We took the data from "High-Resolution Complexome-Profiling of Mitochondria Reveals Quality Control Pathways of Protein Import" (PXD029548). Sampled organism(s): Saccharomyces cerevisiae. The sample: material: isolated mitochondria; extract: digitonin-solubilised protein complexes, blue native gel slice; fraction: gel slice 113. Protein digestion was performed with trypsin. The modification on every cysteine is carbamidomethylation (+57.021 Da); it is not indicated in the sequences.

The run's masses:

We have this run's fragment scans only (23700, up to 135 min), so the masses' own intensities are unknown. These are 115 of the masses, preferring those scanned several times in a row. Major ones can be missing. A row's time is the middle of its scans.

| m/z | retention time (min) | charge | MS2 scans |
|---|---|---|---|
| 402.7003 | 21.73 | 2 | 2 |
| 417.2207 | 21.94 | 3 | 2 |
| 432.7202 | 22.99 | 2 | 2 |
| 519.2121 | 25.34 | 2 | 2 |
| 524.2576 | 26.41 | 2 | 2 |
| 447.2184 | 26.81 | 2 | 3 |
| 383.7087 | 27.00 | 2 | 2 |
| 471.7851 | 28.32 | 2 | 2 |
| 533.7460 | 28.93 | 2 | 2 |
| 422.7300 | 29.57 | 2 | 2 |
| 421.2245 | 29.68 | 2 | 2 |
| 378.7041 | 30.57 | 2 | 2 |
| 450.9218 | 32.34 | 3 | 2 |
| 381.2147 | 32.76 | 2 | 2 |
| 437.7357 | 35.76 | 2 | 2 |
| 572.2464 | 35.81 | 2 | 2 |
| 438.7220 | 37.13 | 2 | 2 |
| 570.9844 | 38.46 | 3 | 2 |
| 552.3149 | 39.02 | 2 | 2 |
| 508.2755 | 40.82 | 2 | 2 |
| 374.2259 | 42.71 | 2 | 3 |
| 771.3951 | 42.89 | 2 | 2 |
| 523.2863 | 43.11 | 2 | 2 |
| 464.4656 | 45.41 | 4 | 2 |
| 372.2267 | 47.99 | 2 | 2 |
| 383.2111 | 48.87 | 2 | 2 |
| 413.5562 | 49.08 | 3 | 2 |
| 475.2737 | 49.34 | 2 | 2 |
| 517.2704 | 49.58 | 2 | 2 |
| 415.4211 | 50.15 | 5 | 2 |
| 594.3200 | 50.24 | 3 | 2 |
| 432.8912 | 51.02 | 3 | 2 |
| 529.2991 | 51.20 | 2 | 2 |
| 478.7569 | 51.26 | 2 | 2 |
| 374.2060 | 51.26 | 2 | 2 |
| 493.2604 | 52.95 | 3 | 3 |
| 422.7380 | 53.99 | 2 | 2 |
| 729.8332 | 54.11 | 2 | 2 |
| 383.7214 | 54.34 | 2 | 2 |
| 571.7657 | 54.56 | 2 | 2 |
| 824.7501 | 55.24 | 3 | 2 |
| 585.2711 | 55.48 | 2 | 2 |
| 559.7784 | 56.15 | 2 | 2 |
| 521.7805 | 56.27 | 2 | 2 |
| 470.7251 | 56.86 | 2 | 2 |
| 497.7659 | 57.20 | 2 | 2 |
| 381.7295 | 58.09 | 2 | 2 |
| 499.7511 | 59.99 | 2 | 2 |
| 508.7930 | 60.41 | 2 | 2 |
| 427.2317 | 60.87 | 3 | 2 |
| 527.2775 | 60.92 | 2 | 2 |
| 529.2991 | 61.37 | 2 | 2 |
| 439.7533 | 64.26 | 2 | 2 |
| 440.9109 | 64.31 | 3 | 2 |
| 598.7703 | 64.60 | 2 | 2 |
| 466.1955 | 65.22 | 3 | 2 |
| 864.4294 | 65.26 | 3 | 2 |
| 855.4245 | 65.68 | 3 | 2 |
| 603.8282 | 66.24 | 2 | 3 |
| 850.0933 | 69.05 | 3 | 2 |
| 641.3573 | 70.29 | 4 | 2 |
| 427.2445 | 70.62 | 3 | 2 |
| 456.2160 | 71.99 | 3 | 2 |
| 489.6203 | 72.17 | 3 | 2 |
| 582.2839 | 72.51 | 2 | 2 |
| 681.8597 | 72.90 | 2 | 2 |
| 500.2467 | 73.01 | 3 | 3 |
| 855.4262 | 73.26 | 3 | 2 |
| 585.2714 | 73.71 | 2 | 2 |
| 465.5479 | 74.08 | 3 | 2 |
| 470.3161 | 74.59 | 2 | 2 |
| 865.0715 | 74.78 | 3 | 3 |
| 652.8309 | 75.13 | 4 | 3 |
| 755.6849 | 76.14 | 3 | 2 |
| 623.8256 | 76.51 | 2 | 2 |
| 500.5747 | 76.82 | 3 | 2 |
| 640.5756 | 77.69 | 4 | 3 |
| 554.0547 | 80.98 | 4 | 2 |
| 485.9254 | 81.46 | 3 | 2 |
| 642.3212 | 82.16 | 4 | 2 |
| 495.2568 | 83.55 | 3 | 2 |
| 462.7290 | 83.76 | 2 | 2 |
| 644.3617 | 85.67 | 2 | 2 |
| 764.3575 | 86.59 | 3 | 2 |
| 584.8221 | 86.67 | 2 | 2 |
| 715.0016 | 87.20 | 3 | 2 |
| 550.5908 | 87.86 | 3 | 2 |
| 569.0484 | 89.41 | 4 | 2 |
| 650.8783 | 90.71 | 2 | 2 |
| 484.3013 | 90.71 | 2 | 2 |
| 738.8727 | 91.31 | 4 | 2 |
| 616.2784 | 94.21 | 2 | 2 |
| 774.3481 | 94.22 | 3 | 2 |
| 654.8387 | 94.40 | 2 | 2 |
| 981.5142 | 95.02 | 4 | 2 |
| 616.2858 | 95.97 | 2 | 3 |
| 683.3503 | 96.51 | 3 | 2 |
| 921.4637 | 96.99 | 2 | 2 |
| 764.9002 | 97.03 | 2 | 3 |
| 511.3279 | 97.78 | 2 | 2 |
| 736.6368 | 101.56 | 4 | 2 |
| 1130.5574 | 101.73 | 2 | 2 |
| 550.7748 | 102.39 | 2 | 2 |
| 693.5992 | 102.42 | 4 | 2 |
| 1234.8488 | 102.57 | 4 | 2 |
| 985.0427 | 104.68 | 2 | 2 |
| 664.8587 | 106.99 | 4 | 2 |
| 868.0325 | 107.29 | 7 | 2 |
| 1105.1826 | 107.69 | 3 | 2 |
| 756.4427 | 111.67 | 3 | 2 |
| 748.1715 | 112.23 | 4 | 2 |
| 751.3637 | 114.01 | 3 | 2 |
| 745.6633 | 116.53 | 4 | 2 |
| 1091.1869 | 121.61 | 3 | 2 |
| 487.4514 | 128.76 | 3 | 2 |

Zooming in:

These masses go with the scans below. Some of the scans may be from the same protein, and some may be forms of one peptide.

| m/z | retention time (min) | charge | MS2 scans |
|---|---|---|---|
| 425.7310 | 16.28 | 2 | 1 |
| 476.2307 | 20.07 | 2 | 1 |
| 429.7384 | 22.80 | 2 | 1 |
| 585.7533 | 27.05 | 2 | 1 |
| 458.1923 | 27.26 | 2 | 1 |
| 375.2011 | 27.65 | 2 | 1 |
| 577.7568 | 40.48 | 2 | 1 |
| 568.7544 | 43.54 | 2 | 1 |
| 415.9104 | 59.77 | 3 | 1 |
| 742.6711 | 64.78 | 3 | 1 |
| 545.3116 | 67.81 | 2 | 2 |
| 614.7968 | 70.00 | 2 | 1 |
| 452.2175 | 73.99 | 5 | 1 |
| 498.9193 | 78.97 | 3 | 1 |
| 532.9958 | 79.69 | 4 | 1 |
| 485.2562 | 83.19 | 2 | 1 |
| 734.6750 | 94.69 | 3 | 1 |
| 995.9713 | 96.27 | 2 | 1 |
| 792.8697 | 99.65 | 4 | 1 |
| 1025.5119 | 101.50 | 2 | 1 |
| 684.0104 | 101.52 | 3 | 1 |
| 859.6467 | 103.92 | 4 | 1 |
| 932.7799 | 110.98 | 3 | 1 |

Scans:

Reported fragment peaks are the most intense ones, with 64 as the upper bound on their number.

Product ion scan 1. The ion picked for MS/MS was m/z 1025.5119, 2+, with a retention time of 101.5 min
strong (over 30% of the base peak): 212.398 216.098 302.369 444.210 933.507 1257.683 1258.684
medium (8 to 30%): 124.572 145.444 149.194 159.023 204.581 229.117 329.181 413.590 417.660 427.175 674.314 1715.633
Rank 1: SQLDAYDPNLPGTGVFDLK (fairly high, 90%)
Ion assignments: {"y9": 933.507, "y12": 1257.683, "b2": 216.098, "b3": 329.181, "b4": 444.210, "int. LD": 229.117}

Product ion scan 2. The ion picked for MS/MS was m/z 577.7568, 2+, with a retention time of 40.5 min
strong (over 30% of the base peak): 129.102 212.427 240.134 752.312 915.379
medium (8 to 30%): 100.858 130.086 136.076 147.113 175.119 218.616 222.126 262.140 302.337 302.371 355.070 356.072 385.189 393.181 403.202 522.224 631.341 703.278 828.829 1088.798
Rank 1: [Gln->pyro-Glu]-QKYTEEMDK (high, 99%)
Ion assignments: {"y1": 147.113, "y2": 262.140, "y3": 393.181, "y4": 522.224, "y6": 752.312, "y7": 915.379, "b2": 240.134, "b3": 403.202, "y1-H2O": 129.102, "y1-NH3": 130.086, "b2-H2O": 222.126, "b3-H2O": 385.189, "imm. Y": 136.076}

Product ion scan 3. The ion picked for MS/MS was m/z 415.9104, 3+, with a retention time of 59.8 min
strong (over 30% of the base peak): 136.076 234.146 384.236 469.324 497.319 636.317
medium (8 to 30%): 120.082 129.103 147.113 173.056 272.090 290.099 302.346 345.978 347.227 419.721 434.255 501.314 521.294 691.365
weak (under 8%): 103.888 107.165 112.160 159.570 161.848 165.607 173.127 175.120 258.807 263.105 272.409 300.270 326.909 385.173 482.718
Rank 1: RLNIIDSSISK (high, 99%)
Ion assignments: {"y1": 147.113, "y2": 234.146, "y3": 347.227, "y4": 434.255, "y5": 521.294, "y6": 636.317, "b3": 384.236, "b4": 497.319, "y1-H2O": 129.103, "y3-NH3++": 165.607, "a4": 469.324, "int. DSS-H2O": 272.090, "int. DSS": 290.099}

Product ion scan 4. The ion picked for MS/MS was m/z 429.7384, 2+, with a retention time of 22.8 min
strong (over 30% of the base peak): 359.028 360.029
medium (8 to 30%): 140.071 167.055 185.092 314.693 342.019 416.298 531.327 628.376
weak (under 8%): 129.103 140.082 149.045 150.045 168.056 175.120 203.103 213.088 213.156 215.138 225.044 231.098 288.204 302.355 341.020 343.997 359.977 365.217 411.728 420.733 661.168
Rank 1: ETPDKLR (high, 99%)
Ion assignments: {"y1": 175.120, "y2": 288.204, "y3": 416.298, "y4": 531.327, "y5": 628.376, "y5++": 314.693, "y6++": 365.217, "b2": 231.098, "b2-H2O": 213.088, "a2": 203.103, "p-H2O++": 420.733}

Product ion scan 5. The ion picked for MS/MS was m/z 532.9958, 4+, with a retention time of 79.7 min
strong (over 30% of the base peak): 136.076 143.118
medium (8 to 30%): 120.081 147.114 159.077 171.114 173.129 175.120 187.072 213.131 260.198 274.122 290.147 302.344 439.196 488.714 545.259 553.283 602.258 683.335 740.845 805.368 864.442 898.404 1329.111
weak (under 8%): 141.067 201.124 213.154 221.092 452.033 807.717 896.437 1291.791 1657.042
Rank 1: GIYGEEDYILHYDRDDR (high, 99%)
Ion assignments: {"y1": 175.120, "y2": 290.147, "y7++": 488.714, "y8++": 545.259, "y10++": 683.335, "y11++": 740.845, "y12++": 805.368, "y14++": 898.404, "b2": 171.114, "a2": 143.118, "int. GE-CO": 159.077, "int. GE": 187.072, "int. YG": 221.092, "imm. Y": 136.076}

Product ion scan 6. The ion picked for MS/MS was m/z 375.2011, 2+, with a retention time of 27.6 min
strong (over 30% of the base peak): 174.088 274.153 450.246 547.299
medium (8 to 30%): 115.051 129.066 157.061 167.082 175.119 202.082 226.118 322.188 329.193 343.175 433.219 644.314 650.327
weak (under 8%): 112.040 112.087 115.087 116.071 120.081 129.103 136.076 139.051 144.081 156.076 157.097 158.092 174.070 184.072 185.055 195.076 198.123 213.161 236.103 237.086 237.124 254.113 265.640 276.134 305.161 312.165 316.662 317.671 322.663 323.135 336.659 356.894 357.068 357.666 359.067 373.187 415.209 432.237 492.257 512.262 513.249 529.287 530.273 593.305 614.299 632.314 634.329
Rank 1: VGTYPGR (fairly high, 90%)
Ion assignments: {"y1": 175.119, "y3": 329.193, "y4": 492.257, "y5": 593.305, "y6": 650.327, "b2": 157.097, "y1-NH3": 158.092, "y3-NH3": 312.165, "y6-H2O": 632.314, "y6-H2O++": 316.662, "a2": 129.103, "imm. R-NH3": 112.087, "imm. Y": 136.076}

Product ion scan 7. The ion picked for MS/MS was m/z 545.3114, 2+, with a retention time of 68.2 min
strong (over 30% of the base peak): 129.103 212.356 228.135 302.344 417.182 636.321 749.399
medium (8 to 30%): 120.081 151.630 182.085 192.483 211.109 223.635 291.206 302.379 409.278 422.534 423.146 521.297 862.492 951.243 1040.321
Compared with scan 3, this peptide measures about 156.10 Da lighter. Shared peaks include scan 3's y5 and y6. Moved by the same mass: scan 3's b3 to 228.135 (b2 here).
Rank 1: LNIIDSSISK (fairly high, 90%)
Ion assignments: {"y5": 521.297, "y6": 636.321, "y7": 749.399, "y8": 862.492, "b2": 228.135, "y1-H2O": 129.103, "b2-NH3": 211.109}

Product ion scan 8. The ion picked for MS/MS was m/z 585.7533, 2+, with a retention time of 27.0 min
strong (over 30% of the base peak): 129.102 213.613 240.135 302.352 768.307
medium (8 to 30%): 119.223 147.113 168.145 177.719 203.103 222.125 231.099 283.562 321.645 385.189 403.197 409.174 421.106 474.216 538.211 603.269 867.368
Against scan 2, this peptide measures about 15.99 Da heavier. Shared peaks include that scan's b2, b3 and y1. Shifted by that mass: that scan's y3 to 409.174, y4 to 538.211, y6 to 768.307.
Rank 1: [Gln->pyro-Glu]-QKYTEEM[Oxidation]DK (high, 99%)
Ion assignments: {"y1": 147.113, "y3": 409.174, "y4": 538.211, "y6": 768.307, "b2": 240.135, "b3": 403.197, "y1-H2O": 129.102, "y4-CH4SO": 474.216, "y7-CH4SO": 867.368, "b2-H2O": 222.125, "b3-H2O": 385.189}

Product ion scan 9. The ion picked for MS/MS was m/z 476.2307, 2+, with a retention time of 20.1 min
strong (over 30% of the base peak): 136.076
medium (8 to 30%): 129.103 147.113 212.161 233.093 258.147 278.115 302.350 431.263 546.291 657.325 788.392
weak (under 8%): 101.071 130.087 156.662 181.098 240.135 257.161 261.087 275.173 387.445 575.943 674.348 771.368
Rank 1: YNQDGVQK (high, 99%)
Ion assignments: {"y1": 147.113, "y2": 275.173, "y4": 431.263, "y5": 546.291, "y6": 674.348, "y7": 788.392, "b2": 278.115, "y1-H2O": 129.103, "y1-NH3": 130.087, "y2-H2O": 257.161, "y2-NH3": 258.147, "y6-NH3": 657.325, "y7-NH3": 771.368, "b2-NH3": 261.087, "imm. Q": 101.071, "imm. Y": 136.076}

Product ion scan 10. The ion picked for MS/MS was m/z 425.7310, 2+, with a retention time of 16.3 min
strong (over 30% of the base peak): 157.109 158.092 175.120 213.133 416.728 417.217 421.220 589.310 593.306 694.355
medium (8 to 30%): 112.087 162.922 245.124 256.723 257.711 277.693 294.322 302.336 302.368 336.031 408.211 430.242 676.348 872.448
Rank 1: RTYPASR (high, 99%)
Ion assignments: {"y1": 175.120, "y4": 430.242, "y5": 593.306, "y6": 694.355, "b3": 421.220, "b5": 589.310, "b6": 676.348, "y1-H2O": 157.109, "y1-NH3": 158.092, "y2-NH3": 245.124, "p-H2O++": 416.728, "p-NH3++": 417.217, "imm. R-NH3": 112.087}

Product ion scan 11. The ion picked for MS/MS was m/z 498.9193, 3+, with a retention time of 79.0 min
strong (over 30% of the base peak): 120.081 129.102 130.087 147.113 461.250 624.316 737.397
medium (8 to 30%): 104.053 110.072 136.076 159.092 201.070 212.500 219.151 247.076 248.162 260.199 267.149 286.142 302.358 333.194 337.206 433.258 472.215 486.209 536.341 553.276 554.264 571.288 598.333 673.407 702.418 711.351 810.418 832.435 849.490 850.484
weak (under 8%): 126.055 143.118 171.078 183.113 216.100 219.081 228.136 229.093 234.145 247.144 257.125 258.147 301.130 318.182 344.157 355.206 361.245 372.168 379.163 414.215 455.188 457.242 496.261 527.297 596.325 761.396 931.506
Rank 1: MDGIFVAYHNISK (high, 99%)
Ion assignments: {"y1": 147.113, "y2": 234.145, "y5": 598.333, "y6": 761.396, "y7": 832.435, "y8": 931.506, "b2": 247.076, "y1-H2O": 129.102, "y1-NH3": 130.087, "a2": 219.081, "int. DGI": 286.142, "int. GIF": 318.182, "int. AYH": 372.168, "int. AYHN": 486.209, "imm. M": 104.053, "imm. H": 110.072, "imm. F": 120.081, "imm. Y": 136.076}
Looks chimeric with: NTGAQVIVSGAYWK [z=3] - b2 216.100, y2 333.194, b4 344.157, b5 472.215, b6 571.288, y5 624.316, y6 711.351, y7 810.418

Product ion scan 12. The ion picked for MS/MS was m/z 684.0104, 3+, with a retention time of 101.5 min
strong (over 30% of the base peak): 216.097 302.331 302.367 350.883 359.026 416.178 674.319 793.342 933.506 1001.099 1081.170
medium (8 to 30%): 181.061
Rank 1: SQLDAYDPNLPGTGVFDLK (low, 60%); or other (low, 40%)
Ion assignments: {"y9": 933.506, "b2": 216.097, "b7": 793.342}

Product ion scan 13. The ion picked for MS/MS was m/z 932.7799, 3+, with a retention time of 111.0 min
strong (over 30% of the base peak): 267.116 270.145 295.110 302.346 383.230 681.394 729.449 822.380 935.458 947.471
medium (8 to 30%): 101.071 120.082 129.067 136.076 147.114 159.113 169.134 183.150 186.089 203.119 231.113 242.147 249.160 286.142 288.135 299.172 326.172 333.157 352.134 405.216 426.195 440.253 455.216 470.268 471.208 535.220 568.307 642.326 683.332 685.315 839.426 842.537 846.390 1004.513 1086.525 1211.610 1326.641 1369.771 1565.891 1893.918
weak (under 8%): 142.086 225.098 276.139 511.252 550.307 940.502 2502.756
Rank 1: M[Oxidation]FGFQYLPLDELDYIIHSSYNSK (fairly high, 90%)
Ion assignments: {"y1": 147.114, "y4": 511.252, "y6": 685.315, "y7": 822.380, "y8": 935.458, "y10": 1211.610, "y11": 1326.641, "y16": 1893.918, "y16++": 947.471, "b2": 295.110, "b3": 352.134, "b2-CH4SO": 231.113, "b3-CH4SO": 288.135, "a2": 267.116, "int. PLD": 326.172, "int. GFQ": 333.157, "int. QYL": 405.216, "int. PLDE": 455.216, "imm. Q": 101.071, "imm. F": 120.082, "imm. Y": 136.076}

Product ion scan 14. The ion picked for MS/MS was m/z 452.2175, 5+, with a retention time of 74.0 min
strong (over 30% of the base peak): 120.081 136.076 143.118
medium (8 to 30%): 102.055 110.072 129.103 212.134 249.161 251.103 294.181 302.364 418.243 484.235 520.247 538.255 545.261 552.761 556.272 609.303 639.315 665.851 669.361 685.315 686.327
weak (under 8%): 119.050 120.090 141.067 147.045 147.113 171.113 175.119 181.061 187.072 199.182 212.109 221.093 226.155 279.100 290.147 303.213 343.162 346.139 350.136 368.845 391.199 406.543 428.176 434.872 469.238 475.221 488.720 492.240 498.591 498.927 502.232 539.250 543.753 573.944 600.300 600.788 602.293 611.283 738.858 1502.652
Compared with scan 5, the neutral mass is about 128.10 Da heavier. Shared peaks include that scan's b2. Shifted by that mass, divided by the ion's charge: that scan's y1 to 303.213 (y2 here), y2 to 418.243 (y3 here), y7++ to 552.761 (y8++ here), y8++ to 609.303 (y9++ here).
Rank 1: GIYGEEDYILHYDRDDRK (high, 99%)
Ion assignments: {"y1": 147.113, "y2": 303.213, "y3": 418.243, "y7++": 484.235, "y8++": 552.761, "y8+++": 368.845, "y9++": 609.303, "y9+++": 406.543, "y10++": 665.851, "y11+++": 498.591, "b2": 171.113, "b4": 391.199, "b5": 520.247, "y1-H2O": 129.103, "y7-H2O++": 475.221, "y8-H2O++": 543.753, "y9-H2O++": 600.300, "y9-NH3++": 600.788, "y11-NH3++": 738.858, "b5-H2O": 502.232, "a2": 143.118, "int. GE": 187.072, "int. YG": 221.093, "int. DY-CO": 251.103, "int. DY": 279.100, "int. YGE": 350.136, "imm. E": 102.055, "imm. H": 110.072, "imm. Y": 136.076, "y11+++ iso1": 498.927}

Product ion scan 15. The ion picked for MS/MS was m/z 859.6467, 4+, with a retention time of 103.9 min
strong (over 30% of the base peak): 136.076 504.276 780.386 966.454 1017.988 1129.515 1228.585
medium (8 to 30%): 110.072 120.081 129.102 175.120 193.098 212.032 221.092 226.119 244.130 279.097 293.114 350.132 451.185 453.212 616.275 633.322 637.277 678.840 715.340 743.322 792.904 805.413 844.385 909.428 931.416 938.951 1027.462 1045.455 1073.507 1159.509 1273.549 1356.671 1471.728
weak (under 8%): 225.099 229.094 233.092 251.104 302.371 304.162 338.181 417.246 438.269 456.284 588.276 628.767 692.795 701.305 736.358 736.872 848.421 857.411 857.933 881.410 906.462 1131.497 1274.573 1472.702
Rank 1: YDLSHVESNNNQTGYEIDKVYGEFESLER (high, 99%)
Ion assignments: {"y1": 175.120, "y2": 304.162, "y3": 417.246, "y4": 504.276, "y5": 633.322, "y6": 780.386, "y7": 909.428, "y8": 966.454, "y9": 1129.515, "y10": 1228.585, "y11": 1356.671, "y11++": 678.840, "y12++": 736.358, "y13++": 792.904, "y14++": 857.411, "y15++": 938.951, "y17++": 1017.988, "b2": 279.097, "b5": 616.275, "b6": 715.340, "b7": 844.385, "b8": 931.416, "b9": 1045.455, "b10": 1159.509, "b11": 1273.549, "b11++": 637.277, "b12++": 701.305, "y4-NH3++": 244.130, "y14-H2O++": 848.421, "y18-NH3++": 1073.507, "b11-NH3++": 628.767, "b12-NH3++": 692.795, "b13-NH3++": 743.322, "a2": 251.104, "a5": 588.276, "int. GY-CO": 193.098, "int. GY": 221.092, "int. SH": 225.099, "int. NN": 229.094, "int. YE": 293.114, "int. LSH": 338.181, "int. GYE": 350.132, "int. TGYE": 451.185, "int. DLSH": 453.212, "int. IDKV": 456.284, "imm. H": 110.072, "imm. F": 120.081, "imm. Y": 136.076}

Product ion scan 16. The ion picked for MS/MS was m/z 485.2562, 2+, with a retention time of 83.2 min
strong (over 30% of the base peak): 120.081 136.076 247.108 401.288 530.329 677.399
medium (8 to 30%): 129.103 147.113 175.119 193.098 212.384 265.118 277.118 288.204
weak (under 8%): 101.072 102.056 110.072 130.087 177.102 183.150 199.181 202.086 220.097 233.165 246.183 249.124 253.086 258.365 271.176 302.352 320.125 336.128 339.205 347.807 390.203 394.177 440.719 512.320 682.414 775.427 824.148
Rank 1: EYFELIR (high, 99%)
Ion assignments: {"y1": 175.119, "y2": 288.204, "y3": 401.288, "y4": 530.329, "y5": 677.399, "y5++": 339.205, "y2-NH3": 271.176, "y4-H2O": 512.320, "a1": 102.056, "a2": 265.118, "int. FE-CO": 249.124, "int. FE": 277.118, "int. FEL": 390.203, "imm. F": 120.081, "imm. Y": 136.076}

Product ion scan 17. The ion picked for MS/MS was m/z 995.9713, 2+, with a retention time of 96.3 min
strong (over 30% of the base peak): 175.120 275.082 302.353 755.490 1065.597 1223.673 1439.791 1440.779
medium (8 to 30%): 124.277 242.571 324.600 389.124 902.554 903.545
Rank 1: NCNYSESAYFPSAVILR (fairly high, 90%)
Ion assignments: {"y1": 175.120, "y7": 755.490, "y8": 902.554, "y9": 1065.597, "y11": 1223.673, "b2": 275.082, "b3": 389.124}

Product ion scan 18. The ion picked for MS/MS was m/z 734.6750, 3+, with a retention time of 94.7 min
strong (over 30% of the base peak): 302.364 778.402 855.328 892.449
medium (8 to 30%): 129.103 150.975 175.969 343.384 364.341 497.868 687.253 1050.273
Rank 1: M[Oxidation]YNFDPAVENINPEYLEK (low, 60%); or other (low, 40%)
Ion assignments: {"y6": 778.402, "y7": 892.449, "b5": 687.253, "b7": 855.328, "y1-H2O": 129.103}

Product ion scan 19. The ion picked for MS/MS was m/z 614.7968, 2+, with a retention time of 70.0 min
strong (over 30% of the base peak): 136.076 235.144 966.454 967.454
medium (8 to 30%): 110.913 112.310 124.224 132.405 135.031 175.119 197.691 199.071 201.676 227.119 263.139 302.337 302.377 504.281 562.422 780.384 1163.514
Relative to scan 15, this peptide measures about 2206.98 Da lighter. Shared peaks include scan 15's y1, y4, y6 and y8.
Rank 1: VYGEFESLER (fairly high, 90%)
Ion assignments: {"y1": 175.119, "y4": 504.281, "y6": 780.384, "y8": 966.454, "b2": 263.139, "a2": 235.144, "imm. Y": 136.076, "y8 iso1": 967.454}

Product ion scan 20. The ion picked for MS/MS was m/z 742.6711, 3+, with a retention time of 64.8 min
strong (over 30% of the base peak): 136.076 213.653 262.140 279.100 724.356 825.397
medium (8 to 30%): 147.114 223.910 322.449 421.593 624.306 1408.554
Rank 1: YDLSHVESNNNQTGYEIDK (fairly high, 90%)
Ion assignments: {"y1": 147.114, "y2": 262.140, "y6": 724.356, "y7": 825.397, "b2": 279.100, "imm. Y": 136.076}

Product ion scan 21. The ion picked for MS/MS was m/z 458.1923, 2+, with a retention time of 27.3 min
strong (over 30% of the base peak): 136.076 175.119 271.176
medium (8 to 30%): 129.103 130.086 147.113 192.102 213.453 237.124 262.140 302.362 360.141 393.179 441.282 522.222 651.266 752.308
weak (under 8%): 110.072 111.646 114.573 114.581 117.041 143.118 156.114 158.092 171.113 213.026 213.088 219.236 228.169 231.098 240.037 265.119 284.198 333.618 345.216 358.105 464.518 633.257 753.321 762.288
Against scan 2, the neutral mass is about 239.13 Da lighter. Recurring here: that scan's y1, y2, y3, y4 and y6.
Rank 1: YTEEMDK (high, 99%)
Ion assignments: {"y1": 147.113, "y2": 262.140, "y3": 393.179, "y4": 522.222, "y5": 651.266, "y6": 752.308, "b2": 265.119, "y1-H2O": 129.103, "y1-NH3": 130.086, "y5-H2O": 633.257, "a2": 237.124, "int. TE-H2O": 213.088, "int. TE": 231.098, "int. TEE": 360.141, "imm. Y": 136.076}

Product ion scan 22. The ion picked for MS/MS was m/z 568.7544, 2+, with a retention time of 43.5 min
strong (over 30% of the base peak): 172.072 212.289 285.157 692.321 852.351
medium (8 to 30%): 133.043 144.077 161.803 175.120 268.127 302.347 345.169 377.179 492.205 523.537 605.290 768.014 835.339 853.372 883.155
Rank 1: NGICSIDSDR (high, 99%)
Ion assignments: {"y1": 175.120, "y3": 377.179, "y4": 492.205, "y5": 605.290, "y6": 692.321, "y7": 852.351, "b2": 172.072, "b3": 285.157, "b3-NH3": 268.127, "a2": 144.077, "imm. C(cam)": 133.043}

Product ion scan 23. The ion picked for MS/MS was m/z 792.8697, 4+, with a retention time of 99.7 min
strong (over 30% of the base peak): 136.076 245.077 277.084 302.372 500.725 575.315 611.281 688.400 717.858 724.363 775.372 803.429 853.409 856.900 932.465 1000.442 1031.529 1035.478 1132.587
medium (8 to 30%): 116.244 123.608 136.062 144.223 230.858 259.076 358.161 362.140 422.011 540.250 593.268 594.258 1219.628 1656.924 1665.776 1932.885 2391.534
Rank 1: SDLHSALEM[Oxidation]VDEIYDTNSTVEDIGNKEK (high, 99%)
Ion assignments: {"y5": 575.315, "y6": 688.400, "y7": 803.429, "y8": 932.465, "y9": 1031.529, "y10": 1132.587, "y11": 1219.628, "y13++": 717.858, "y14++": 775.372, "y15++": 856.900, "y18++": 1035.478, "b5": 540.250, "b6": 611.281, "b7": 724.363, "b8": 853.409, "b9": 1000.442, "b9++": 500.725, "b6-H2O": 593.268, "int. DE": 245.077, "int. EM[Oxidation]-H2O": 259.076, "int. EM[Oxidation]": 277.084, "int. DEI": 358.161, "int. M[Oxidation]VD": 362.140, "imm. Y": 136.076}

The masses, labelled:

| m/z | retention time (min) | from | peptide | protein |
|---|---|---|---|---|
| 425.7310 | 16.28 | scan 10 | RTYPASR | PET127 |
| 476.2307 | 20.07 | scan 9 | YNQDGVQK | PET127 |
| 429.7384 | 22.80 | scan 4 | ETPDKLR | PET127 |
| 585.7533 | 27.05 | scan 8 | [Gln->pyro-Glu]-QKYTEEM[Oxidation]DK | PET127 |
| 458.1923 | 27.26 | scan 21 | YTEEMDK | PET127 |
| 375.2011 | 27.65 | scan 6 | VGTYPGR | PET127 |
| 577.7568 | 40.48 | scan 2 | [Gln->pyro-Glu]-QKYTEEMDK | PET127 |
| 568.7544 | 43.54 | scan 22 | NGICSIDSDR | PET127 |
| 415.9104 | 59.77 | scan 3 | RLNIIDSSISK | PET127 |
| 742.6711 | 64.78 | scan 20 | YDLSHVESNNNQTGYEIDK | PET127 |
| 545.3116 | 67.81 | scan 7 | LNIIDSSISK | PET127 |
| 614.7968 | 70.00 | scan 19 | VYGEFESLER | PET127 |
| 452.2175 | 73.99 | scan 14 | GIYGEEDYILHYDRDDRK | PET127 |
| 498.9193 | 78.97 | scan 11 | MDGIFVAYHNISK | PET127 |
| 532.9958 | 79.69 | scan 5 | GIYGEEDYILHYDRDDR | PET127 |
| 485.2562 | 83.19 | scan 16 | EYFELIR | PET127 (or a close relative) |
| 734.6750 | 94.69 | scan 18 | M[Oxidation]YNFDPAVENINPEYLEK (uncertain) | PET127, if the peptide is right |
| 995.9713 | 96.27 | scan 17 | NCNYSESAYFPSAVILR | PET127 |
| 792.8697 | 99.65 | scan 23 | SDLHSALEM[Oxidation]VDEIYDTNSTVEDIGNKEK | PET127 |
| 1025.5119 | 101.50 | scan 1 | SQLDAYDPNLPGTGVFDLK | PET127 |
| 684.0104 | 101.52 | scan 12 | SQLDAYDPNLPGTGVFDLK (uncertain) | PET127, if the peptide is right |
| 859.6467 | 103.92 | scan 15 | YDLSHVESNNNQTGYEIDKVYGEFESLER | PET127 |
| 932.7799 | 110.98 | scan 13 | M[Oxidation]FGFQYLPLDELDYIIHSSYNSK | PET127 |

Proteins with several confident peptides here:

- Scans 1, 2, 3, 4, 5, 6, 7, 8, 9, 10, 11, 13, 14, 15, 16, 17, 19, 20, 21, 22 and 23: 20 peptides of Putative mitochondrial translation system component PET127 (PET127, P32606). These scans cover residues 47-81, 85-93, 117-123, 136-142, 166-173, 285-295, 301-317, 321-330, 375-393, 402-437, 452-487 and 501-518 of its 800 residues. 1 of the peptides could also come from a close relative. Scans 12 and 18 may belong here too.